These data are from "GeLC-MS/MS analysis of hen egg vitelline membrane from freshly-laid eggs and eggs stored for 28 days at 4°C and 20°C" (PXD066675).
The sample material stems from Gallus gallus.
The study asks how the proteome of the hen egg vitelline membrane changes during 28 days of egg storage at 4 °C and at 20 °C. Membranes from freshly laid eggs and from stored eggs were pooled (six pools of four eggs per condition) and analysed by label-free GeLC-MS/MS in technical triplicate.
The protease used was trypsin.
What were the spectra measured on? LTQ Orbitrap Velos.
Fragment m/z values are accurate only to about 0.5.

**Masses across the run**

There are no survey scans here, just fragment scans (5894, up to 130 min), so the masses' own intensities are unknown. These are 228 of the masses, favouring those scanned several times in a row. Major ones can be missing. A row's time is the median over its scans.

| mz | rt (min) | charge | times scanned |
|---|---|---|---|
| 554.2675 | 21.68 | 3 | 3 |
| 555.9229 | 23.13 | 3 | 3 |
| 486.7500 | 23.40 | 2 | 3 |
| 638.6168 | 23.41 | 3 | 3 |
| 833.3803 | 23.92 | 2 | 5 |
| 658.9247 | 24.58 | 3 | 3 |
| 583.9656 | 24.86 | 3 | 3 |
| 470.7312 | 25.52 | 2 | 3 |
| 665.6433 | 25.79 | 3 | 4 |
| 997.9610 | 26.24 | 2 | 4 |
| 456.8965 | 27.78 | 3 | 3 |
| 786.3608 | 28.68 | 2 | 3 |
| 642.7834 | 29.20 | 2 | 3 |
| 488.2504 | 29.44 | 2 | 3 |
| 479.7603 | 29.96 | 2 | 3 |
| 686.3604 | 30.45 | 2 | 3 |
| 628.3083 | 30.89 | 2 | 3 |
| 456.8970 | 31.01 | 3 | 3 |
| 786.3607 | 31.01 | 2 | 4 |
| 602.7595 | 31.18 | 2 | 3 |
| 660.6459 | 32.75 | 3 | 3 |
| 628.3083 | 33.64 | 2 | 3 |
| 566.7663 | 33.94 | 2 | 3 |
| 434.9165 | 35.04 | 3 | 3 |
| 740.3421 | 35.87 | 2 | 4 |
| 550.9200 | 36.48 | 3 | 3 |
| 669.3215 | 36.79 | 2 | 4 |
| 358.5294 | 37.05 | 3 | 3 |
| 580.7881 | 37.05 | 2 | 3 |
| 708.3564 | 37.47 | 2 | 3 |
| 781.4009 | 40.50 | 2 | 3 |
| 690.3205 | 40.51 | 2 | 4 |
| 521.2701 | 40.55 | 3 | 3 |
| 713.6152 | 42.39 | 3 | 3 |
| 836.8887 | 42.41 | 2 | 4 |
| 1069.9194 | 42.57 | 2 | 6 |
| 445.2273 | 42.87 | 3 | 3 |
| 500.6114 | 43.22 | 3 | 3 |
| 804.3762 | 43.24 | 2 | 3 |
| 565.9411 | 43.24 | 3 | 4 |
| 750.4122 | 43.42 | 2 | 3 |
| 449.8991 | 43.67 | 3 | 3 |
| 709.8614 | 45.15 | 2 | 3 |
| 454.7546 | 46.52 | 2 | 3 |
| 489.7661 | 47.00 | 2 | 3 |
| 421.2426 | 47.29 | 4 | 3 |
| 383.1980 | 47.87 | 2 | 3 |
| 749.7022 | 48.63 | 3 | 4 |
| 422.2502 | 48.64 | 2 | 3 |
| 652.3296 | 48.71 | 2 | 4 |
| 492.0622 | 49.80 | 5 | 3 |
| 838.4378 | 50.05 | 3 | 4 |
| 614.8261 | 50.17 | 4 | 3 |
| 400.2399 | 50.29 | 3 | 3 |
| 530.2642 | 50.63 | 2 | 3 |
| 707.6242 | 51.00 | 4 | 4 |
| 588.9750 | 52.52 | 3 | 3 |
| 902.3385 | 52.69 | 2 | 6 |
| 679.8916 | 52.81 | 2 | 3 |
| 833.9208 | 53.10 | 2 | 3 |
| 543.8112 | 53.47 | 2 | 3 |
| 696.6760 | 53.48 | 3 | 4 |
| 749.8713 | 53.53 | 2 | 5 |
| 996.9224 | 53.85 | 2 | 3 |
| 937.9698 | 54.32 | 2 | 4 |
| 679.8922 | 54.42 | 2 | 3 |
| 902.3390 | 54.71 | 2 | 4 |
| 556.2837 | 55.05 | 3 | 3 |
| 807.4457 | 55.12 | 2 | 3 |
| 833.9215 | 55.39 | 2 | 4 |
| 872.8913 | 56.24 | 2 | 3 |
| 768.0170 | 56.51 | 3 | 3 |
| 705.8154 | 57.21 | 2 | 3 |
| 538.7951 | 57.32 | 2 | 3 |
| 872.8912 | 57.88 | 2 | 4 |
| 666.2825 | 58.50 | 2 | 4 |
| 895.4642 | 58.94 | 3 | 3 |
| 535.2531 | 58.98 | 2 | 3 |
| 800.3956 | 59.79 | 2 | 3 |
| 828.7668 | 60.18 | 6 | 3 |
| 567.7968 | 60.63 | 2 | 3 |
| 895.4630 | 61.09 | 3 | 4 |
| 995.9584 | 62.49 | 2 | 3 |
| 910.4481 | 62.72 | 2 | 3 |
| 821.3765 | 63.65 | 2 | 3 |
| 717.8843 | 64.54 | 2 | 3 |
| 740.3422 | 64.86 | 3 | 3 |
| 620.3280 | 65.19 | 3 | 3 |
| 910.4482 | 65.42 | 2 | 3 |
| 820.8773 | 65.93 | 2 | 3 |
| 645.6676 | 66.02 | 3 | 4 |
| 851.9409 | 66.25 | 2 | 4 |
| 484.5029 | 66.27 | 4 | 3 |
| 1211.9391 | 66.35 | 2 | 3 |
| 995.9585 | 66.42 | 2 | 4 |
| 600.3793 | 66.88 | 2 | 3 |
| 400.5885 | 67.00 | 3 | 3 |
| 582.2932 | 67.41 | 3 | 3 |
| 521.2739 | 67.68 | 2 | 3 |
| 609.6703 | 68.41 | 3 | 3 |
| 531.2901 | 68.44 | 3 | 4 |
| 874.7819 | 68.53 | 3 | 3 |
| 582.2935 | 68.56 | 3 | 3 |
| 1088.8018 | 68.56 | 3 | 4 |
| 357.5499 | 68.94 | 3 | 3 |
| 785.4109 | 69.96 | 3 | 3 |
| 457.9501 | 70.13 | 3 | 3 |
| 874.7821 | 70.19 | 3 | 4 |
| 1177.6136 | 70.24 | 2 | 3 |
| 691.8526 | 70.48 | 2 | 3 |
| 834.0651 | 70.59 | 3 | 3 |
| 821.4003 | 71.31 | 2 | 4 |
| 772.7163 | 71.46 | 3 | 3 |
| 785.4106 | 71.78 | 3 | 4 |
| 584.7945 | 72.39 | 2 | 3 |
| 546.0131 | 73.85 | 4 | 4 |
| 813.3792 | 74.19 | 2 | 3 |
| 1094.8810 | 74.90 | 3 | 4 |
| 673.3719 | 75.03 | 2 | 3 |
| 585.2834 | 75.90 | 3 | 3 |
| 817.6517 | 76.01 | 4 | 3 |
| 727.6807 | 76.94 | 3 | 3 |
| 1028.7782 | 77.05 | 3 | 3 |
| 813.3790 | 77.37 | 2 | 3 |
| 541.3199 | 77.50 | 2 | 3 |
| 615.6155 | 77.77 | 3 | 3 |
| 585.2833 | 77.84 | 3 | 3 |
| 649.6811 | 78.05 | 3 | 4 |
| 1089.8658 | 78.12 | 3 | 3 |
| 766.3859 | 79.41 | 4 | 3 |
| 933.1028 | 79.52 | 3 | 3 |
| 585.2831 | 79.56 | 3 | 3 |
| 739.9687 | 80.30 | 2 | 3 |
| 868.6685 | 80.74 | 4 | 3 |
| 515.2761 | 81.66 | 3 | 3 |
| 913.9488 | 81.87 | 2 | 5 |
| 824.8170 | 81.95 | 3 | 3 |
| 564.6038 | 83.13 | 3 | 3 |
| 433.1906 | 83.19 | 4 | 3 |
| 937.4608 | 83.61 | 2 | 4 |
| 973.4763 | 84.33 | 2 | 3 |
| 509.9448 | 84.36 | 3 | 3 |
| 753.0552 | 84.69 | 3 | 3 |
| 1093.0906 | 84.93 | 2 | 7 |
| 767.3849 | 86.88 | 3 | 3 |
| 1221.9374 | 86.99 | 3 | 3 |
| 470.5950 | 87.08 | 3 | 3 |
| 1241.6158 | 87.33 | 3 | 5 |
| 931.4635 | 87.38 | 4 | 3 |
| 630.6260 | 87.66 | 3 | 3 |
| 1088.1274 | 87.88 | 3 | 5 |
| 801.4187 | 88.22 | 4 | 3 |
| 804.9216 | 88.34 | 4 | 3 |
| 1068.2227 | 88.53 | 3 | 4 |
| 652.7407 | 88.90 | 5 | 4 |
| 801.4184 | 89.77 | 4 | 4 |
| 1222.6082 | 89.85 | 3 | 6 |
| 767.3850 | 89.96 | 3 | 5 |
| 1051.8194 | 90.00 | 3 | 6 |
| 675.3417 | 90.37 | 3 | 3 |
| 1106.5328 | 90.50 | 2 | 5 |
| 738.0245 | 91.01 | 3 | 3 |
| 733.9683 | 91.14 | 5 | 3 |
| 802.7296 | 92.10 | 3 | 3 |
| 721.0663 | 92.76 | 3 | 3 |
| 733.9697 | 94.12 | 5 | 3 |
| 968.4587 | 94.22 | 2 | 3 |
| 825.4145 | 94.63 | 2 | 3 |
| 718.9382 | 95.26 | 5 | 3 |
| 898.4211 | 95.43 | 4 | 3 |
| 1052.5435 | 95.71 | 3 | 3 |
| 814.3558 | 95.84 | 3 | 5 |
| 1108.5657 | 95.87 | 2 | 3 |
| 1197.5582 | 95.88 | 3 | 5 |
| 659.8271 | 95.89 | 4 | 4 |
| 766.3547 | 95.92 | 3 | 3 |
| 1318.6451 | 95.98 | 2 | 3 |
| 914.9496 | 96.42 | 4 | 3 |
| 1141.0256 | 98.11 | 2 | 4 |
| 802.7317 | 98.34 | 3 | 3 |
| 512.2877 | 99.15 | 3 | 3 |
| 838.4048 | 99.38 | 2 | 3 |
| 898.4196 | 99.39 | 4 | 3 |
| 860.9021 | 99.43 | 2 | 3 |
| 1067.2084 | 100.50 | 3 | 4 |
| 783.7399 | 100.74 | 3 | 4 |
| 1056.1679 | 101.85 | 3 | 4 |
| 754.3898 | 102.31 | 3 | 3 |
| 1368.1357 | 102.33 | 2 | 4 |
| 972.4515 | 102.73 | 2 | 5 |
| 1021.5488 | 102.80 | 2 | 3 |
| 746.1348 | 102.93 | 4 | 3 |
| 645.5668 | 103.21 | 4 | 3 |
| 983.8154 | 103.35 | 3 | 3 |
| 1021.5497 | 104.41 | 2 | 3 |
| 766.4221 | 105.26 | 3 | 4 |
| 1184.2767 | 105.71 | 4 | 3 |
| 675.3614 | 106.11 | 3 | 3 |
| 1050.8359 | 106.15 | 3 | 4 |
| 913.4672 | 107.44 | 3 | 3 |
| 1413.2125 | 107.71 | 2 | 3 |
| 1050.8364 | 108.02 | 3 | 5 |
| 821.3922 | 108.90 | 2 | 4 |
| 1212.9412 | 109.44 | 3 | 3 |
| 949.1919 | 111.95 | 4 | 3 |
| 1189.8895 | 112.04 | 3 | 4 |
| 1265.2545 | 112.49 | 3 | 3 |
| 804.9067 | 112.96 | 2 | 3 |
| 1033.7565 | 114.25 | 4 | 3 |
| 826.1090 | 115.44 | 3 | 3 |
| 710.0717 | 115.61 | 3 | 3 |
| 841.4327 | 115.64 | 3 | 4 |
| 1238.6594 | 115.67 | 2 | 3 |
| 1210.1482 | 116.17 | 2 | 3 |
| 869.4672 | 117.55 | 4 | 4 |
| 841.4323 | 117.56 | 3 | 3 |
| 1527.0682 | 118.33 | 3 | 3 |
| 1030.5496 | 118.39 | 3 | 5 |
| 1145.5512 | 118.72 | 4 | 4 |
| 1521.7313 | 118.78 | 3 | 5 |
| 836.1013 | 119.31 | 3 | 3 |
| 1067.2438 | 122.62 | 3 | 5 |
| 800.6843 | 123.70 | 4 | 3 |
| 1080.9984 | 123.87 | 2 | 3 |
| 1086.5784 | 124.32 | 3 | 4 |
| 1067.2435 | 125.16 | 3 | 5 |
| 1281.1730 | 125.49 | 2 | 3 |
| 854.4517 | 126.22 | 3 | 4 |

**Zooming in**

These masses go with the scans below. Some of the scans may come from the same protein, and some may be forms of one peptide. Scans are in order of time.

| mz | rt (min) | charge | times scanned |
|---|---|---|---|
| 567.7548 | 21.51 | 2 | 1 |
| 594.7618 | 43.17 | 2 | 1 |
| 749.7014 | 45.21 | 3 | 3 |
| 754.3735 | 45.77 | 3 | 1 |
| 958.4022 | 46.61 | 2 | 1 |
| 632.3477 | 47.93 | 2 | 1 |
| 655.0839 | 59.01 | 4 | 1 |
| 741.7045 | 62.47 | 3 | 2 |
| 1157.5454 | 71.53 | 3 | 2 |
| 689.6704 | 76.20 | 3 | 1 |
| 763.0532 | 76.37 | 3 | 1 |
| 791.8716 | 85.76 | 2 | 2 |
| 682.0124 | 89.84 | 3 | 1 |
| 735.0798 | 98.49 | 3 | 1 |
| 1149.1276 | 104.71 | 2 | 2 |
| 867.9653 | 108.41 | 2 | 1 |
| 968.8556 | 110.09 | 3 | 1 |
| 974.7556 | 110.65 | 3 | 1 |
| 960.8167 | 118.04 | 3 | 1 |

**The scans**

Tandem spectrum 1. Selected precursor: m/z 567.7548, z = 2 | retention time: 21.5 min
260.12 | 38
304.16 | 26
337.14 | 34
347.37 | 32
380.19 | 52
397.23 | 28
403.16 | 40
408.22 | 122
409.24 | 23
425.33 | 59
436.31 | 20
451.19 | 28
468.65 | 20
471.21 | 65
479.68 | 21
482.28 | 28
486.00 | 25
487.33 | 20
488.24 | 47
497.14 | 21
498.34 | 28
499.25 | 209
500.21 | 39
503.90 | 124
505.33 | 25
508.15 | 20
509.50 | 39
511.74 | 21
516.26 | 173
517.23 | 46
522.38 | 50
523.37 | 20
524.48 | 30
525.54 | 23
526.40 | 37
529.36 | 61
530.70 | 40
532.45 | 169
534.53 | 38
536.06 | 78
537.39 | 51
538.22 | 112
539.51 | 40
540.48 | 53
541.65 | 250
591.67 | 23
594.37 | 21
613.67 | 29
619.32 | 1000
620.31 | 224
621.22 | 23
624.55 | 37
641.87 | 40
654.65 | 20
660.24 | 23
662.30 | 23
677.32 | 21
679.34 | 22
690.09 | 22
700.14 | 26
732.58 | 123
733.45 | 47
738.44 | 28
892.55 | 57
Interpretation: AGNC(cam)LPAM(ox)ER (confident)
From: Mucin-6 (MUC6, F1NBL0)
Peak identities:
m/z 304.16: y2
m/z 403.16: b4
m/z 451.19: y3
m/z 498.34: b5-H2O
m/z 499.25: b5-NH3
m/z 500.21: b5-NH3 13C
m/z 503.90: y8++
m/z 505.33: y4-NH3
m/z 516.26: b5
m/z 517.23: b5 13C
m/z 522.38: y4
m/z 523.37: y4 13C
m/z 532.45: y9++
m/z 619.32: y5
m/z 620.31: y5 13C
m/z 732.58: y6
m/z 733.45: y6 13C
m/z 892.55: y7

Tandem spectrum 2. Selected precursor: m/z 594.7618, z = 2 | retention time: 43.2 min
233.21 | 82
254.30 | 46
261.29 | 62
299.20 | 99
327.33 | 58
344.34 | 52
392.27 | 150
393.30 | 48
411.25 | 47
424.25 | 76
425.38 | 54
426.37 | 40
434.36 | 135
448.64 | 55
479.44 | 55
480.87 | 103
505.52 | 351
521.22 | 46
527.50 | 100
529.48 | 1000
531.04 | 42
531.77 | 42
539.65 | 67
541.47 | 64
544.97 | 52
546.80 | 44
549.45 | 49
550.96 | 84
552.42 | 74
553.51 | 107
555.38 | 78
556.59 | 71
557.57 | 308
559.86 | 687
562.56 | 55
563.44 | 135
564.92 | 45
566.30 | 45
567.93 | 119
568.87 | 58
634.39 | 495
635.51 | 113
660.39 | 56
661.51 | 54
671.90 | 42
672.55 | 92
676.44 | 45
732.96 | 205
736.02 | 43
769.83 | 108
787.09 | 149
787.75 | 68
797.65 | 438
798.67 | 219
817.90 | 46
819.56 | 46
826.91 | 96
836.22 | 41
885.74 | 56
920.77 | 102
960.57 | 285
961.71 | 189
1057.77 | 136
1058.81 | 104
Interpretation: MPYYEAC(cam)VR (confident)
From: Mucin-6 (MUC6, F1NBL0)
Peak identities:
m/z 392.27: b3
m/z 393.30: b3 13C
m/z 434.36: y3
m/z 480.87: y7++
m/z 505.52: y4
m/z 529.48: y8++
m/z 555.38: b4
m/z 634.39: y5
m/z 635.51: y5 13C
m/z 797.65: y6
m/z 798.67: y6 13C
m/z 960.57: y7
m/z 961.71: y7 13C
m/z 1057.77: y8
m/z 1058.81: y8 13C

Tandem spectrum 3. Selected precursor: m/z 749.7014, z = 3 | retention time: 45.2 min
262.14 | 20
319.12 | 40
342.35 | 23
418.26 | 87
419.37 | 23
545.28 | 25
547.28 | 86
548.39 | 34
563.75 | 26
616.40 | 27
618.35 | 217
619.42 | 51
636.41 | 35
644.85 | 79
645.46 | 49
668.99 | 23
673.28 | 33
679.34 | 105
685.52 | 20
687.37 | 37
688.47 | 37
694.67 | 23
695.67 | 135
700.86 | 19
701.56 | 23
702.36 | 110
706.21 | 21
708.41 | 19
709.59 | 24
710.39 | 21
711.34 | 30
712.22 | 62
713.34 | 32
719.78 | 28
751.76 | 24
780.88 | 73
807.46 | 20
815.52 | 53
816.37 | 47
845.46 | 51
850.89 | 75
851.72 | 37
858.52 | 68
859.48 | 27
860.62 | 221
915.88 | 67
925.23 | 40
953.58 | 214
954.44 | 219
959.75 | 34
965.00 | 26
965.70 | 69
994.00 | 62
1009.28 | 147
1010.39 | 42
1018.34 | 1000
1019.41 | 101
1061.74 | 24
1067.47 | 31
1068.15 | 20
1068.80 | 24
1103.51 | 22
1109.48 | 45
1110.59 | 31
Interpretation: IVEGEC(cam)GLTGKEEVQAEVGSR (confident)
From: Polymeric immunoglobulin receptor (PIGR, A0A8V1ACV0)
Peak identities:
m/z 262.14: y2
m/z 319.12: y3
m/z 342.35: b3
m/z 418.26: y4
m/z 419.37: y4 13C
m/z 547.28: y5
m/z 548.39: y5 13C
m/z 616.40: y11++
m/z 618.35: y6
m/z 619.42: y6 13C
m/z 644.85: y12++
m/z 679.34: y19+++
m/z 695.67: y13++
m/z 815.52: b15++
m/z 845.46: y8
m/z 850.89: b16++
m/z 858.52: b8
m/z 859.48: b8 13C
m/z 860.62: y16++
m/z 953.58: y18++
m/z 965.00: b18++
m/z 1018.34: y19++
m/z 1067.47: y20++
m/z 1103.51: y10

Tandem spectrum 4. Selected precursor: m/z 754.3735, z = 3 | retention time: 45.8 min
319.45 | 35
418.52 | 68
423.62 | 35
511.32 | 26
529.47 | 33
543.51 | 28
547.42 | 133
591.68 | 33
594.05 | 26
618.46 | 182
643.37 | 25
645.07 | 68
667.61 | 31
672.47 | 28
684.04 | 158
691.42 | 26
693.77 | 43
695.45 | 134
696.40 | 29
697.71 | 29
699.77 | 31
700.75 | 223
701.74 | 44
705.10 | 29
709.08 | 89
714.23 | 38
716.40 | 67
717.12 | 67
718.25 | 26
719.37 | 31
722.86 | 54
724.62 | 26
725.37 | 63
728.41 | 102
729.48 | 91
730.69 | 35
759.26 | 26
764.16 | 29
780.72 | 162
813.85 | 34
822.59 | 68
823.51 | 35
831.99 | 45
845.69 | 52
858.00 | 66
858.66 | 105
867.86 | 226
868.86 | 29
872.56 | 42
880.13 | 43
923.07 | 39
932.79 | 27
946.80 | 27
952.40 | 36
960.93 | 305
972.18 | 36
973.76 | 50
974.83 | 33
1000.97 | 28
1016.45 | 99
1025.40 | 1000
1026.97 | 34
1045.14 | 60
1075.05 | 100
Interpretation: unassigned

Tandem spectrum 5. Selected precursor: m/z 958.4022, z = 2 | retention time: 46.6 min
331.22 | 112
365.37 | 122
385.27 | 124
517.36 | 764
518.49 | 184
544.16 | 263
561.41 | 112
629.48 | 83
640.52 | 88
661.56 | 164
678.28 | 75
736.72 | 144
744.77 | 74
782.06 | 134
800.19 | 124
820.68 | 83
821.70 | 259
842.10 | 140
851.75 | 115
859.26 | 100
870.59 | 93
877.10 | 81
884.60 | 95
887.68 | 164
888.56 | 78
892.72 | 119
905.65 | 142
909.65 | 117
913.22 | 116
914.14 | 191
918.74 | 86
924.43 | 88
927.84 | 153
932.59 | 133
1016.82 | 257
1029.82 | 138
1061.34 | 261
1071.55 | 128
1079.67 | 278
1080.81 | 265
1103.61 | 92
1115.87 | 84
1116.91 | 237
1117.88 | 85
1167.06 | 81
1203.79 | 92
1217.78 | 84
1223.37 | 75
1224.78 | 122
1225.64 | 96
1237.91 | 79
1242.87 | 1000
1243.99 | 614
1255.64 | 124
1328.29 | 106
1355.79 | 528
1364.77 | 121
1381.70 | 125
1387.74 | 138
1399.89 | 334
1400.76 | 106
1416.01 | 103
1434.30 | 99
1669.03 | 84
Interpretation: C(cam)SANQIYEEC(cam)GSPC(cam)IK (probable)
From: Mucin-6 (MUC6, F1NBL0)
Peak identities:
m/z 517.36: y4
m/z 518.49: y4 13C
m/z 561.41: b5
m/z 661.56: y6
m/z 678.28: y11++
m/z 820.68: b7-NH3
m/z 821.70: y7
m/z 932.59: y8-H2O
m/z 1079.67: y9
m/z 1224.78: y10-H2O
m/z 1225.64: y10-H2O 13C
m/z 1237.91: b10-H2O
m/z 1242.87: y10
m/z 1243.99: y10 13C
m/z 1255.64: b10
m/z 1355.79: y11
m/z 1381.70: b12-H2O
m/z 1399.89: b12
m/z 1400.76: b12 13C
m/z 1669.03: y14

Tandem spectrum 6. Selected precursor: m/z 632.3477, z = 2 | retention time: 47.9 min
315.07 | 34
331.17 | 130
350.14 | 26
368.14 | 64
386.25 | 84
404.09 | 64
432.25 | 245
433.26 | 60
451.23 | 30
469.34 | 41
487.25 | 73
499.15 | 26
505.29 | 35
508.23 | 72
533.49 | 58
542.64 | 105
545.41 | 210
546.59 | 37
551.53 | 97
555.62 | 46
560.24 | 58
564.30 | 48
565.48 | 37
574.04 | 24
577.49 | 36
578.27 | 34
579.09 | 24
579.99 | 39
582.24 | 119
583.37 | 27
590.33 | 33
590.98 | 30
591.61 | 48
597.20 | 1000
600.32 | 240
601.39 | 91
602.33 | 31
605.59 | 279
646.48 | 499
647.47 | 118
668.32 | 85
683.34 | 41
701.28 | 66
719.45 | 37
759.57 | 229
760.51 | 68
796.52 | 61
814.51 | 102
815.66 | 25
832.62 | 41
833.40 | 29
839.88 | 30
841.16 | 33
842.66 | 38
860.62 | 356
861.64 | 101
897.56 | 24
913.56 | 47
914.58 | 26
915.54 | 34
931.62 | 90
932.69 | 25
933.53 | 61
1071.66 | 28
Interpretation: SGSTATLTITGVR (confident)
From: Ig-like domain-containing protein (A0A8V1A3B5)
Peak identities:
m/z 331.17: y3
m/z 386.25: b5-H2O
m/z 432.25: y4
m/z 433.26: y4 13C
m/z 487.25: b6-H2O
m/z 505.29: b6
m/z 545.41: y5
m/z 546.59: y5 13C
m/z 551.53: y11-H2O++
m/z 590.33: a7
m/z 600.32: b7-H2O
m/z 601.39: b7-H2O 13C
m/z 646.48: y6
m/z 647.47: y6 13C
m/z 719.45: b8
m/z 759.57: y7
m/z 760.51: y7 13C
m/z 814.51: b9-H2O
m/z 815.66: b9-H2O 13C
m/z 832.62: b9
m/z 842.66: y8-H2O
m/z 860.62: y8
m/z 861.64: y8 13C
m/z 913.56: y9-H2O
m/z 915.54: b10-H2O
m/z 931.62: y9
m/z 932.69: y9 13C
m/z 933.53: b10
m/z 1071.66: b12-H2O

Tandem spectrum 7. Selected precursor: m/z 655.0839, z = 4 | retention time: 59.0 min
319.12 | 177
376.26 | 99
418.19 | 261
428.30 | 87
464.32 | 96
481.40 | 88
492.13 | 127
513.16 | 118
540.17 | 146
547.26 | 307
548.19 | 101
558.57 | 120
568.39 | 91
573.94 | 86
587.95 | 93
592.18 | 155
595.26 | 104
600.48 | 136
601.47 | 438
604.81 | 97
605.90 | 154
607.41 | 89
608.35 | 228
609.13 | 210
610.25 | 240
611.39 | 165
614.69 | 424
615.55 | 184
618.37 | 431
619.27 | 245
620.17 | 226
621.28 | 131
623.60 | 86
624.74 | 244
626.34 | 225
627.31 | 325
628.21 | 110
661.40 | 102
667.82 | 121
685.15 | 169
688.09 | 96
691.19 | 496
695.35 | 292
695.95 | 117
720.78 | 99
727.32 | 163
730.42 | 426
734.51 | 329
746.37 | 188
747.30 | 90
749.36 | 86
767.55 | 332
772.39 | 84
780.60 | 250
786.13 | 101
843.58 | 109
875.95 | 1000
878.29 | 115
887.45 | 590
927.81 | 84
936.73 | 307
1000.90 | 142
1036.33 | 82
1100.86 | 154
Compared with scan 3, the neutral mass is about 370.22 Da heavier. Shared peaks include that scan's y3, y4, y5 and y6.
Interpretation: ELKIVEGEC(cam)GLTGKEEVQAEVGSR (confident)
From: Polymeric immunoglobulin receptor (PIGR, A0A8V1ACV0)
Peak identities:
m/z 319.12: y3
m/z 418.19: y4
m/z 547.26: y5
m/z 548.19: y5 13C
m/z 614.69: b11++
m/z 618.37: y6
m/z 691.19: b19+++
m/z 695.35: y13++ or b6-NH3
m/z 746.37: y7
m/z 747.30: y7 13C
m/z 780.60: y15++
m/z 936.73: b17++

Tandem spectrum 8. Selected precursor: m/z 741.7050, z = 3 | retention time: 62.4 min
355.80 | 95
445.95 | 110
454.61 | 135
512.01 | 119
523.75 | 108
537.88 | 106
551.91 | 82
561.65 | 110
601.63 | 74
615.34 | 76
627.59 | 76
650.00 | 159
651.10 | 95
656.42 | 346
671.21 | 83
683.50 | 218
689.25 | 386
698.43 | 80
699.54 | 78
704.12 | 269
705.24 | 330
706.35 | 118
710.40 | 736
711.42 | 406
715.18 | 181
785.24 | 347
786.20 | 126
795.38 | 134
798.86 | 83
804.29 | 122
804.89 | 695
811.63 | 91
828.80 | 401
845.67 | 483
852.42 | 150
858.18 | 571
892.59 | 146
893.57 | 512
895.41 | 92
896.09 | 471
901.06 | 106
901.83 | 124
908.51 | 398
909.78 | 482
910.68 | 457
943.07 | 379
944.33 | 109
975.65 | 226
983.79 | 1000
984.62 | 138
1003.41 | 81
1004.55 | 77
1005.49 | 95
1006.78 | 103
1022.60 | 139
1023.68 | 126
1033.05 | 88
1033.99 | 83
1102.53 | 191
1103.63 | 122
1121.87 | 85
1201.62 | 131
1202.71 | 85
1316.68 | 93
Interpretation: GTVFETC(cam)HAVVNPTPFYKR (confident)
From: Mucin-6 (MUC6, F1NBL0)
Peak identities:
m/z 355.80: y5++
m/z 512.01: y8++
m/z 551.91: b10++
m/z 561.65: y9++
m/z 656.42: y16+++
m/z 689.25: y17+++
m/z 710.40: y5
m/z 711.42: y5 13C
m/z 715.18: y12++
m/z 795.38: b7
m/z 811.63: y6
m/z 845.67: y14++
m/z 908.51: y7
m/z 909.78: y15++
m/z 983.79: y16++
m/z 1003.41: b9
m/z 1005.49: y8-NH3
m/z 1022.60: y8
m/z 1033.05: y17++
m/z 1102.53: b10
m/z 1103.63: b10 13C
m/z 1201.62: b11
m/z 1202.71: b11 13C

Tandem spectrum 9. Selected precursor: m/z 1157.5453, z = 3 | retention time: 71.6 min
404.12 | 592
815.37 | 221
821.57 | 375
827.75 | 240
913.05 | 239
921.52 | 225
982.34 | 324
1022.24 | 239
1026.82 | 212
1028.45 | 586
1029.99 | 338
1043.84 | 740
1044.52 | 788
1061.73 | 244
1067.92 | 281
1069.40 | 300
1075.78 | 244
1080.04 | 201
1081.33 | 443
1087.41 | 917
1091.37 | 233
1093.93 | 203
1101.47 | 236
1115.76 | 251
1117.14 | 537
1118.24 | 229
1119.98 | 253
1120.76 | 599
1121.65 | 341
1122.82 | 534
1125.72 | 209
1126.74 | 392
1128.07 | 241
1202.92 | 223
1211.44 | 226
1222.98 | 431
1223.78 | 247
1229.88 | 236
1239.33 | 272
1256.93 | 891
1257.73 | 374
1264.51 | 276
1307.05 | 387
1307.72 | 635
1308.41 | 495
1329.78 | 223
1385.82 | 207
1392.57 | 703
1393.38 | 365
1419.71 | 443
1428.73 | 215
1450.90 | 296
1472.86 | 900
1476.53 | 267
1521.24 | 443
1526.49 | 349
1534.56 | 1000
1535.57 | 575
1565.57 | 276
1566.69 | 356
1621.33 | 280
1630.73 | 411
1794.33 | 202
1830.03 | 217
Relative to scan 3, this peptide measures about 1223.53 Da heavier. Moved by the same mass, divided by the ion's charge: scan 3's y12++ to 1256.93 (y22++ here), y13++ to 1307.05 (y23++ here), y18++ to 1565.57 (y28++ here).
Interpretation: IVEGEC(cam)GLTGKEEVQAEVGSRVDLTC(cam)SYPC(cam)K (probable)
From: Polymeric immunoglobulin receptor (PIGR, A0A8V1ACV0)
Peak identities:
m/z 404.12: y3
m/z 815.37: b15++ or b23+++
m/z 821.57: y14++
m/z 921.52: y16++
m/z 1028.45: y8
m/z 1043.84: y28+++
m/z 1119.98: y30+++
m/z 1256.93: y22++
m/z 1307.05: y23++
m/z 1392.57: y25++
m/z 1534.56: b28++
m/z 1565.57: y28++
m/z 1830.03: b17

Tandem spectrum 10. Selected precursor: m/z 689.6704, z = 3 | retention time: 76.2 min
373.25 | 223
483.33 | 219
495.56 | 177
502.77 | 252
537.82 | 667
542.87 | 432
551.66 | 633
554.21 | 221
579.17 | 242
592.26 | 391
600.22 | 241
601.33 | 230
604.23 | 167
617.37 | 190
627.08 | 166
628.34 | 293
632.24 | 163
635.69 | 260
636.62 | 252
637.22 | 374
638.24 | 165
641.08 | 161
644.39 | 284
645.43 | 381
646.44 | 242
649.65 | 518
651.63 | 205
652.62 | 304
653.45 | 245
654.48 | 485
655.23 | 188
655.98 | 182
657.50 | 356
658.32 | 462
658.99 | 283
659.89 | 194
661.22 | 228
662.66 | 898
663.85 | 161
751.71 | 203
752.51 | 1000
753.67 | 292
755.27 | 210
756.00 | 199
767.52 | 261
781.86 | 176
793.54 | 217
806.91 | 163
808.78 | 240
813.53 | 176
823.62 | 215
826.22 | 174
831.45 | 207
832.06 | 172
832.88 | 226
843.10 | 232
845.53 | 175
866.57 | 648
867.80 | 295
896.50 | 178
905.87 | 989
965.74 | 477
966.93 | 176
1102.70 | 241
Against scan 8, this peptide measures about 156.10 Da lighter. The peaks in common include scan 8's b10 and b10++. Shifted by that mass, divided by the ion's charge: scan 8's y7 to 752.51 (y6 here), y8 to 866.57 (y7 here), y12++ to 637.22 (y11++ here), y15++ to 832.06 (y14++ here), y16++ to 905.87 (y15++ here).
Interpretation: GTVFETC(cam)HAVVNPTPFYK (confident)
From: Mucin-6 (MUC6, F1NBL0)
Peak identities:
m/z 551.66: b10++
m/z 617.37: b6-H2O
m/z 637.22: y11++
m/z 649.65: b12-H2O++
m/z 658.32: b12++
m/z 752.51: y6
m/z 753.67: y6 13C
m/z 767.52: y13++ or a7
m/z 832.06: y14++
m/z 866.57: y7
m/z 905.87: y15++
m/z 965.74: y8
m/z 966.93: y8 13C
m/z 1102.70: b10

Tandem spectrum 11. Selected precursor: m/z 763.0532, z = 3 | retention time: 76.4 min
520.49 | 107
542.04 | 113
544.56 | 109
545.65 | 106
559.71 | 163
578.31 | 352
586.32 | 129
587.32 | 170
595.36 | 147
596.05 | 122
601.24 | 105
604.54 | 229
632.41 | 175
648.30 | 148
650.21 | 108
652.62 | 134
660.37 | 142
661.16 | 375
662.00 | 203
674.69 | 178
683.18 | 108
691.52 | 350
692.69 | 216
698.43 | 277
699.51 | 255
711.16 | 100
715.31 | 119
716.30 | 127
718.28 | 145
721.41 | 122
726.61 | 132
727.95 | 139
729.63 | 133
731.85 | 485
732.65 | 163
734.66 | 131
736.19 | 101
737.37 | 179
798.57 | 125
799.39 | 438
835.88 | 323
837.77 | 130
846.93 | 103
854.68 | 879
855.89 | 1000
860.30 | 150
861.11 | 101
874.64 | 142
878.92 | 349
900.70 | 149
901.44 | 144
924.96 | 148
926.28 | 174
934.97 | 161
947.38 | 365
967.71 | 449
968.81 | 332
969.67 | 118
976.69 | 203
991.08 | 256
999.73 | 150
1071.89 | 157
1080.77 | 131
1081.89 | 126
Interpretation: SGYSHSETSLSAIIYLSTKDK (probable)
From: Mucin-6 (MUC6, F1NBL0)
Peak identities:
m/z 578.31: y5
m/z 604.54: b12++
m/z 661.16: b13++
m/z 691.52: y6
m/z 854.68: y7
m/z 855.89: b16++
m/z 878.92: y16++
m/z 947.38: y17++
m/z 967.71: y8
m/z 968.81: y8 13C
m/z 1080.77: y9

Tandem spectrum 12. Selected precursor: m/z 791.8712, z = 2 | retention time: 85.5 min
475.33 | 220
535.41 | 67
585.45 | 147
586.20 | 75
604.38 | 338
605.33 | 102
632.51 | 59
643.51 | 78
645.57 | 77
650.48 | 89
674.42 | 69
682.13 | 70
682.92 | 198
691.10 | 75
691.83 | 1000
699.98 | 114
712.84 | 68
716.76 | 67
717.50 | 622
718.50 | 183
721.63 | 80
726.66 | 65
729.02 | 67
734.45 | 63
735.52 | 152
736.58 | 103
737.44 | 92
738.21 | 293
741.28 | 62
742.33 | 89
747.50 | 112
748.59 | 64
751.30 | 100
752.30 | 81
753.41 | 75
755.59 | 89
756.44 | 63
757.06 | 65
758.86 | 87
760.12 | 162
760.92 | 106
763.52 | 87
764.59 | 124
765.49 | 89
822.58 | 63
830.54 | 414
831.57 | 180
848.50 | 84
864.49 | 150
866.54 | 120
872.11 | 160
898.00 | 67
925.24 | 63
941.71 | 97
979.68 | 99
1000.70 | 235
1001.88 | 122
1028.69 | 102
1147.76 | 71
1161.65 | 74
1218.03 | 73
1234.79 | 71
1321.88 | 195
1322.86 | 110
Interpretation: TC(cam)SSM(ox)GLILENWR (confident)
From: Mucin-6 (MUC6, F1NBL0)
Peak identities:
m/z 475.33: y3
m/z 604.38: y4
m/z 605.33: y4 13C
m/z 717.50: y5
m/z 718.50: y5 13C
m/z 753.41: b7
m/z 830.54: y6
m/z 831.57: y6 13C
m/z 848.50: b8-H2O
m/z 866.54: b8
m/z 979.68: b9
m/z 1000.70: y8
m/z 1001.88: y8 13C
m/z 1147.76: y9
m/z 1234.79: y10
m/z 1321.88: y11
m/z 1322.86: y11 13C

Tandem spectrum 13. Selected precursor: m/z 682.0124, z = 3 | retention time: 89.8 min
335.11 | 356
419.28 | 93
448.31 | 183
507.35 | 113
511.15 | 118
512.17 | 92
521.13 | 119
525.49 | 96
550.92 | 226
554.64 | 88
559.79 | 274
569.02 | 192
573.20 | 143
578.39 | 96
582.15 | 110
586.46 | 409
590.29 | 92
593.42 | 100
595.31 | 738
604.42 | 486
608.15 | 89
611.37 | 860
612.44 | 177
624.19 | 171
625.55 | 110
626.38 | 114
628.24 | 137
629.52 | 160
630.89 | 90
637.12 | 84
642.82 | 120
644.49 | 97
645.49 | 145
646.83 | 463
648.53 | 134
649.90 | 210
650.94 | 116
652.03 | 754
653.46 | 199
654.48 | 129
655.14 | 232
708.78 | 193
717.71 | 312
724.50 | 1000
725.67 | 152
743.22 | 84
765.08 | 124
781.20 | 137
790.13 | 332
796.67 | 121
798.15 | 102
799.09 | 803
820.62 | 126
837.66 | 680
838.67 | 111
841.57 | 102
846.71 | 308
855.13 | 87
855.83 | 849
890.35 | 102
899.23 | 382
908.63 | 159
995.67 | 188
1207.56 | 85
Relative to scan 11, this peptide measures about 243.12 Da lighter. Recurring here: scan 11's b12++ and b16++. Shifted by that mass: scan 11's y5 to 335.11 (y3 here), y6 to 448.31 (y4 here), y7 to 611.37 (y5 here), y8 to 724.50 (y6 here), y9 to 837.66 (y7 here).
Interpretation: SGYSHSETSLSAIIYLSTK (confident)
From: Mucin-6 (MUC6, F1NBL0)
Peak identities:
m/z 335.11: y3
m/z 419.28: y7++
m/z 448.31: y4
m/z 525.49: b10++
m/z 559.79: b11-H2O++
m/z 569.02: b11++
m/z 593.42: y5-H2O
m/z 595.31: b12-H2O++
m/z 604.42: b12++
m/z 611.37: y5
m/z 612.44: y5 13C
m/z 652.03: b13-H2O++
m/z 717.71: b14++
m/z 724.50: y6
m/z 725.67: y6 13C
m/z 790.13: b15-H2O++
m/z 799.09: b15++
m/z 837.66: y7
m/z 838.67: y7 13C
m/z 846.71: b16-H2O++
m/z 855.83: b16++
m/z 899.23: b17++
m/z 908.63: y8
m/z 995.67: y9
m/z 1207.56: b12

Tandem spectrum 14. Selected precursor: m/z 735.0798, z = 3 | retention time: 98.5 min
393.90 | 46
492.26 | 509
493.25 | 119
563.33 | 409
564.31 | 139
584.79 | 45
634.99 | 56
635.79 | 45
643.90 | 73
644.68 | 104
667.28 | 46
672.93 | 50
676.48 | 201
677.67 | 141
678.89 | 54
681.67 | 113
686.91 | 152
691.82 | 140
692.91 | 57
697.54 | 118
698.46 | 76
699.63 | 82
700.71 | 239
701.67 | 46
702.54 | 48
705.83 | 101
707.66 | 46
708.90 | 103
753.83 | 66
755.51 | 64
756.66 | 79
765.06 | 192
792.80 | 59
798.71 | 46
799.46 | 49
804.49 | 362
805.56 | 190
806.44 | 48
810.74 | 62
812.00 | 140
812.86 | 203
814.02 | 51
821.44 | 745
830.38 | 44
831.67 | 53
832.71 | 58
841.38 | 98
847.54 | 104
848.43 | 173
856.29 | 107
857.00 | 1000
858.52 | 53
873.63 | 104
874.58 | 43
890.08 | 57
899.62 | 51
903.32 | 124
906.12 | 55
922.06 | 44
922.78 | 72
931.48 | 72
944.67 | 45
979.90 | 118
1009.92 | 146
Interpretation: SVGVIKLPYASNGIQIAPYGR (confident)
From: Mucin-6 (MUC6, F1NBL0)
Peak identities:
m/z 492.26: y4
m/z 493.25: y4 13C
m/z 563.33: y5
m/z 564.31: y5 13C
m/z 643.90: b13++
m/z 676.48: y6
m/z 697.54: b7
m/z 700.71: b14++
m/z 804.49: y7
m/z 805.56: y7 13C
m/z 812.00: b16-H2O++
m/z 821.44: b16++
m/z 847.54: b17-H2O++

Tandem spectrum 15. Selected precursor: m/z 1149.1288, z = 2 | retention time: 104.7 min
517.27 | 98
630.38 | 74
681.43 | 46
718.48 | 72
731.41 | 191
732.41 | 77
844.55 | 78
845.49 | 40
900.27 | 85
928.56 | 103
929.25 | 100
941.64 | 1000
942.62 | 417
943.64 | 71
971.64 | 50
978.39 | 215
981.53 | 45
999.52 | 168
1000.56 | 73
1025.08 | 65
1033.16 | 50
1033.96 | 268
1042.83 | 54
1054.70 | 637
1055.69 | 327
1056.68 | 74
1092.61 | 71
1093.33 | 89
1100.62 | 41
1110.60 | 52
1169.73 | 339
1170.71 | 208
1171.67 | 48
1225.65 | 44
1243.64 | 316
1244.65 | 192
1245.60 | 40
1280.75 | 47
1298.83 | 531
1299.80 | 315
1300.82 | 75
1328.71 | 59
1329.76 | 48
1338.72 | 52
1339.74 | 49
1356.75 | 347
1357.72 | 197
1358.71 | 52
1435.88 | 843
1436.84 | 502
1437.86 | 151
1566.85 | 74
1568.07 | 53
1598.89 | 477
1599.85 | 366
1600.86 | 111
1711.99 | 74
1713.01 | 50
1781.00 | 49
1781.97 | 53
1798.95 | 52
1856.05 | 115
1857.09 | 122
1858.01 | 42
Interpretation: ITQVGSLYHEDLPITLSAALR (confident)
From: OvoglobulinG2 type AA (G2, I0J172)
Peak identities:
m/z 517.27: y5
m/z 630.38: y6
m/z 681.43: b7-H2O
m/z 731.41: y7
m/z 732.41: y7 13C
m/z 900.27: y16++
m/z 928.56: y17++
m/z 941.64: y9
m/z 942.62: y9 13C
m/z 971.64: a9
m/z 978.39: y18++
m/z 981.53: b9-H2O
m/z 999.52: b9
m/z 1000.56: b9 13C
m/z 1033.16: y19-H2O++
m/z 1054.70: y10
m/z 1055.69: y10 13C
m/z 1092.61: y20++
m/z 1100.62: a10
m/z 1110.60: b10-H2O
m/z 1169.73: y11
m/z 1170.71: y11 13C
m/z 1225.65: b11-H2O
m/z 1243.64: b11
m/z 1244.65: b11 13C
m/z 1280.75: y12-H2O
m/z 1298.83: y12
m/z 1299.80: y12 13C
m/z 1328.71: a12
m/z 1338.72: b12-H2O
m/z 1356.75: b12
m/z 1357.72: b12 13C
m/z 1435.88: y13
m/z 1436.84: y13 13C
m/z 1566.85: b14
m/z 1598.89: y14
m/z 1599.85: y14 13C
m/z 1711.99: y15
m/z 1713.01: y15 13C
m/z 1798.95: y16
m/z 1856.05: y17
m/z 1857.09: y17 13C

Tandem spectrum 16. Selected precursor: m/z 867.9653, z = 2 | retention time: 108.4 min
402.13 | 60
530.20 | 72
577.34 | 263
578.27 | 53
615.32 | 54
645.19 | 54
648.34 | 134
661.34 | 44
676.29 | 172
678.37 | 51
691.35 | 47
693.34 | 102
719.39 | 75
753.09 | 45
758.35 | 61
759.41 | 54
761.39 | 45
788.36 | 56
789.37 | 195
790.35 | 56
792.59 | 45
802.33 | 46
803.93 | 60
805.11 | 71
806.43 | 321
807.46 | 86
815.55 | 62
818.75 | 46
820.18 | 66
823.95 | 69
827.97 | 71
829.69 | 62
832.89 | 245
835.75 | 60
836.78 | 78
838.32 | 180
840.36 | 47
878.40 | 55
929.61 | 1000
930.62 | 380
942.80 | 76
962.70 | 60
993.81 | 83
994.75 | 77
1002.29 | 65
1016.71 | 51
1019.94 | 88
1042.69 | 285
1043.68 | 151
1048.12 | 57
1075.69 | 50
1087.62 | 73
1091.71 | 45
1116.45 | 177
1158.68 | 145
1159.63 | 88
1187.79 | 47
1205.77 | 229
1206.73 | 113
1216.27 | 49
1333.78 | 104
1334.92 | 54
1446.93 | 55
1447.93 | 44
Interpretation: C(cam)QLQYLPLAAPVFSK (confident)
From: OvoglobulinG2 type AA (G2, I0J172)
Peak identities:
m/z 402.13: b3
m/z 530.20: b4
m/z 577.34: y5
m/z 578.27: y5 13C
m/z 648.34: y6
m/z 676.29: b5-NH3
m/z 693.34: b5
m/z 719.39: y7
m/z 788.36: b6-H2O
m/z 789.37: b6-NH3
m/z 790.35: b6-NH3 13C
m/z 806.43: b6
m/z 807.46: b6 13C
m/z 815.55: y8-NH3
m/z 929.61: y9
m/z 930.62: y9 13C
m/z 1016.71: b8
m/z 1042.69: y10
m/z 1043.68: y10 13C
m/z 1087.62: b9
m/z 1158.68: b10
m/z 1159.63: b10 13C
m/z 1187.79: y11-H2O
m/z 1205.77: y11
m/z 1206.73: y11 13C
m/z 1333.78: y12
m/z 1334.92: y12 13C
m/z 1446.93: y13
m/z 1447.93: y13 13C

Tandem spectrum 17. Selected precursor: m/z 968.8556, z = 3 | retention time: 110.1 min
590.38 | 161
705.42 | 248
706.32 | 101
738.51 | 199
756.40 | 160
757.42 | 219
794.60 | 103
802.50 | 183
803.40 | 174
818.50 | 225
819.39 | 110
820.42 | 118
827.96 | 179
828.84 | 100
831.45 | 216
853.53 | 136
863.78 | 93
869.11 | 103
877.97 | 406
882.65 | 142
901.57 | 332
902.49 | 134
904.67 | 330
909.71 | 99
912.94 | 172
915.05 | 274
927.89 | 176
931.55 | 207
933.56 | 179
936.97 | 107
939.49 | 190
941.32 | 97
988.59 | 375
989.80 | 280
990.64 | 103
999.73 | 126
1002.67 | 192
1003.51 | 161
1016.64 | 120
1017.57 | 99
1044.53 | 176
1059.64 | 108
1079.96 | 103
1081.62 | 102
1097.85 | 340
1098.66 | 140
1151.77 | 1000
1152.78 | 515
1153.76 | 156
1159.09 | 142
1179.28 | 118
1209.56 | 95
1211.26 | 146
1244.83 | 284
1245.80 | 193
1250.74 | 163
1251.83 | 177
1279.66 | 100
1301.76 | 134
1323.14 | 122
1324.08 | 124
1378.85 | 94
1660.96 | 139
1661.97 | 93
Interpretation: YPPKTSLNPVFGPQQVYGLIDGSVSIK (confident)
From: Polymeric immunoglobulin receptor (PIGR, A0A8V1ACV0)
Peak identities:
m/z 590.38: y6
m/z 705.42: y7
m/z 706.32: y7 13C
m/z 802.50: y15++
m/z 818.50: y8
m/z 819.39: y8 13C
m/z 827.96: b15++
m/z 901.57: b8
m/z 902.49: b8 13C
m/z 904.67: y17++
m/z 931.55: y9
m/z 988.59: y10
m/z 1002.67: y19++
m/z 1059.64: y20++
m/z 1097.85: b10
m/z 1098.66: b10 13C
m/z 1151.77: y11
m/z 1152.78: y11 13C
m/z 1244.83: b11
m/z 1245.80: b11 13C
m/z 1250.74: y12
m/z 1279.66: b24++
m/z 1301.76: b12
m/z 1323.14: b25++ or y25++
m/z 1378.85: y13
m/z 1660.96: y16
m/z 1661.97: y16 13C

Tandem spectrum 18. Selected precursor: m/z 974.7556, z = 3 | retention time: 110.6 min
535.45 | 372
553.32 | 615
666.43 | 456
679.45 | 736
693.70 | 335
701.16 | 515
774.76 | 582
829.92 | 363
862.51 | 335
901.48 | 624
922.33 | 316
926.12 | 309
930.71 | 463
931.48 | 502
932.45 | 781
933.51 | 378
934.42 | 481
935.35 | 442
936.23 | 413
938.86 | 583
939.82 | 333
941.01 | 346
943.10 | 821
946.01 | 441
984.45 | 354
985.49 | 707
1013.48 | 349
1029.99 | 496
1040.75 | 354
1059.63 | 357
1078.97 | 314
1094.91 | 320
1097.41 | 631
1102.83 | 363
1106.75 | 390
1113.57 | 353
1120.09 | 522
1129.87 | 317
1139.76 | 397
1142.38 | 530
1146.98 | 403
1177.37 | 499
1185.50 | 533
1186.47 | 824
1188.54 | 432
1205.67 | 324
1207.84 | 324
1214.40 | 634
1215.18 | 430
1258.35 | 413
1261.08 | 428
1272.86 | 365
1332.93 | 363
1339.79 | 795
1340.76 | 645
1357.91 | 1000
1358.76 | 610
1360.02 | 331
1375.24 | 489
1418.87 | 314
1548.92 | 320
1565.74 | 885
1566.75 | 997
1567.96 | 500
Interpretation: C(cam)VYQAC(cam)NYEETFPYIC(cam)SALGSYAR (probable)
From: Mucin-6 (MUC6, F1NBL0)
Peak identities:
m/z 553.32: y5
m/z 666.43: y6
m/z 679.45: y12++
m/z 932.45: y16++
m/z 984.45: y9
m/z 1097.41: y10
m/z 1185.50: b19++
m/z 1186.47: y20++
m/z 1188.54: b9
m/z 1214.40: b20++
m/z 1357.91: y12
m/z 1358.76: y12 13C
m/z 1565.74: b12
m/z 1566.75: b12 13C

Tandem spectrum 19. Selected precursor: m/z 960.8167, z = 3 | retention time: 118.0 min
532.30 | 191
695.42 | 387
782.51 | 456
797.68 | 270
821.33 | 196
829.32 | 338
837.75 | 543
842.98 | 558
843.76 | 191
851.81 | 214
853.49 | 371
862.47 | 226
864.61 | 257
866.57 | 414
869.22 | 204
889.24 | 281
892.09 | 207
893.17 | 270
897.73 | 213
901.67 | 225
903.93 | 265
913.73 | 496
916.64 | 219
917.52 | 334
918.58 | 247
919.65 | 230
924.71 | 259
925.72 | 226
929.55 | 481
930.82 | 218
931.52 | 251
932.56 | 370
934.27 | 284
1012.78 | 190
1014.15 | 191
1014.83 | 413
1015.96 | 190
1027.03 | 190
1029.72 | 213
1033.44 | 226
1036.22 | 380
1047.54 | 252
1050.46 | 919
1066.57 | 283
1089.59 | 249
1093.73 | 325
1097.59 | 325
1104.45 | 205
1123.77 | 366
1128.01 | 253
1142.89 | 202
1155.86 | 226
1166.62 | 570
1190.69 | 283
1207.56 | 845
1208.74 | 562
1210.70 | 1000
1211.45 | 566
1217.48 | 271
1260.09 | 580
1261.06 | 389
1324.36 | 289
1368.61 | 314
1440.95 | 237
Interpretation: EAILNDDIYC(cam)PPETAVLLASYAVQSK (possible)
From: Moesin (MSN, A0A1D5NYK7), if the peptide is right
Peak identities:
m/z 532.30: y5
m/z 695.42: y6
m/z 782.51: y7
m/z 837.75: y16++
m/z 842.98: b15-H2O++
m/z 851.81: b15++
m/z 853.49: y8
m/z 901.67: b16++
m/z 917.52: y17++
m/z 1014.83: b18++
m/z 1047.54: b9
m/z 1050.46: b19++
m/z 1093.73: b20++
m/z 1207.56: b10
m/z 1208.74: b10 13C
m/z 1210.70: b22++
m/z 1260.09: b23++
m/z 1324.36: b24++

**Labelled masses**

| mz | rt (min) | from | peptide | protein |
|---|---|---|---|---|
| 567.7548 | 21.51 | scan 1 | AGNC(cam)LPAM(ox)ER | MUC6 |
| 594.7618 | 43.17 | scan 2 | MPYYEAC(cam)VR | MUC6 |
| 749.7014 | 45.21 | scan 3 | IVEGEC(cam)GLTGKEEVQAEVGSR | PIGR |
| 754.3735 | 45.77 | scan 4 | unassigned | - |
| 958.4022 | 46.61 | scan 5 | C(cam)SANQIYEEC(cam)GSPC(cam)IK | MUC6 |
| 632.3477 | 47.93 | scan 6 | SGSTATLTITGVR | Ig-like domain-containing protein (A0A8V1A3B5) |
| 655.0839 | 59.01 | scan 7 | ELKIVEGEC(cam)GLTGKEEVQAEVGSR | PIGR |
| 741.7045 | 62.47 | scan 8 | GTVFETC(cam)HAVVNPTPFYKR | MUC6 |
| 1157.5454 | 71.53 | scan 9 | IVEGEC(cam)GLTGKEEVQAEVGSRVDLTC(cam)SYPC(cam)K | PIGR |
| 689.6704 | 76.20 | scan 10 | GTVFETC(cam)HAVVNPTPFYK | MUC6 |
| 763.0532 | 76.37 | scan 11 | SGYSHSETSLSAIIYLSTKDK | MUC6 |
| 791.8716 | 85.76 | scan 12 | TC(cam)SSM(ox)GLILENWR | MUC6 |
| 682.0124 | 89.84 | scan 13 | SGYSHSETSLSAIIYLSTK | MUC6 |
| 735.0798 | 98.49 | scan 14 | SVGVIKLPYASNGIQIAPYGR | MUC6 |
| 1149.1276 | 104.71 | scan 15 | ITQVGSLYHEDLPITLSAALR | OvoglobulinG2 type AA (I0J172) |
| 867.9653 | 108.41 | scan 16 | C(cam)QLQYLPLAAPVFSK | OvoglobulinG2 type AA (I0J172) |
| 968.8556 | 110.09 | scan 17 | YPPKTSLNPVFGPQQVYGLIDGSVSIK | PIGR |
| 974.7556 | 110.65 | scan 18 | C(cam)VYQAC(cam)NYEETFPYIC(cam)SALGSYAR | MUC6 |
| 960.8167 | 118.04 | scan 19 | EAILNDDIYC(cam)PPETAVLLASYAVQSK (uncertain) | MSN, if the peptide is right |

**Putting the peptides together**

- Scans 1, 2, 5, 8, 10, 11, 12, 13, 14 and 18: 10 peptides of Mucin-6 (MUC6, F1NBL0). These scans cover residues 73-93, 257-272, 397-417, 519-528, 554-609 and 1034-1042 of its 1185 residues.
- Scans 3, 7, 9 and 17: 4 peptides of Polymeric immunoglobulin receptor (PIGR, A0A8V1ACV0). These scans cover residues 35-61 and 363-396 of its 661 residues.
- Scans 15 and 16: 2 peptides of OvoglobulinG2 type AA (G2, I0J172). These scans cover residues 188-202 and 281-301 of its 439 residues.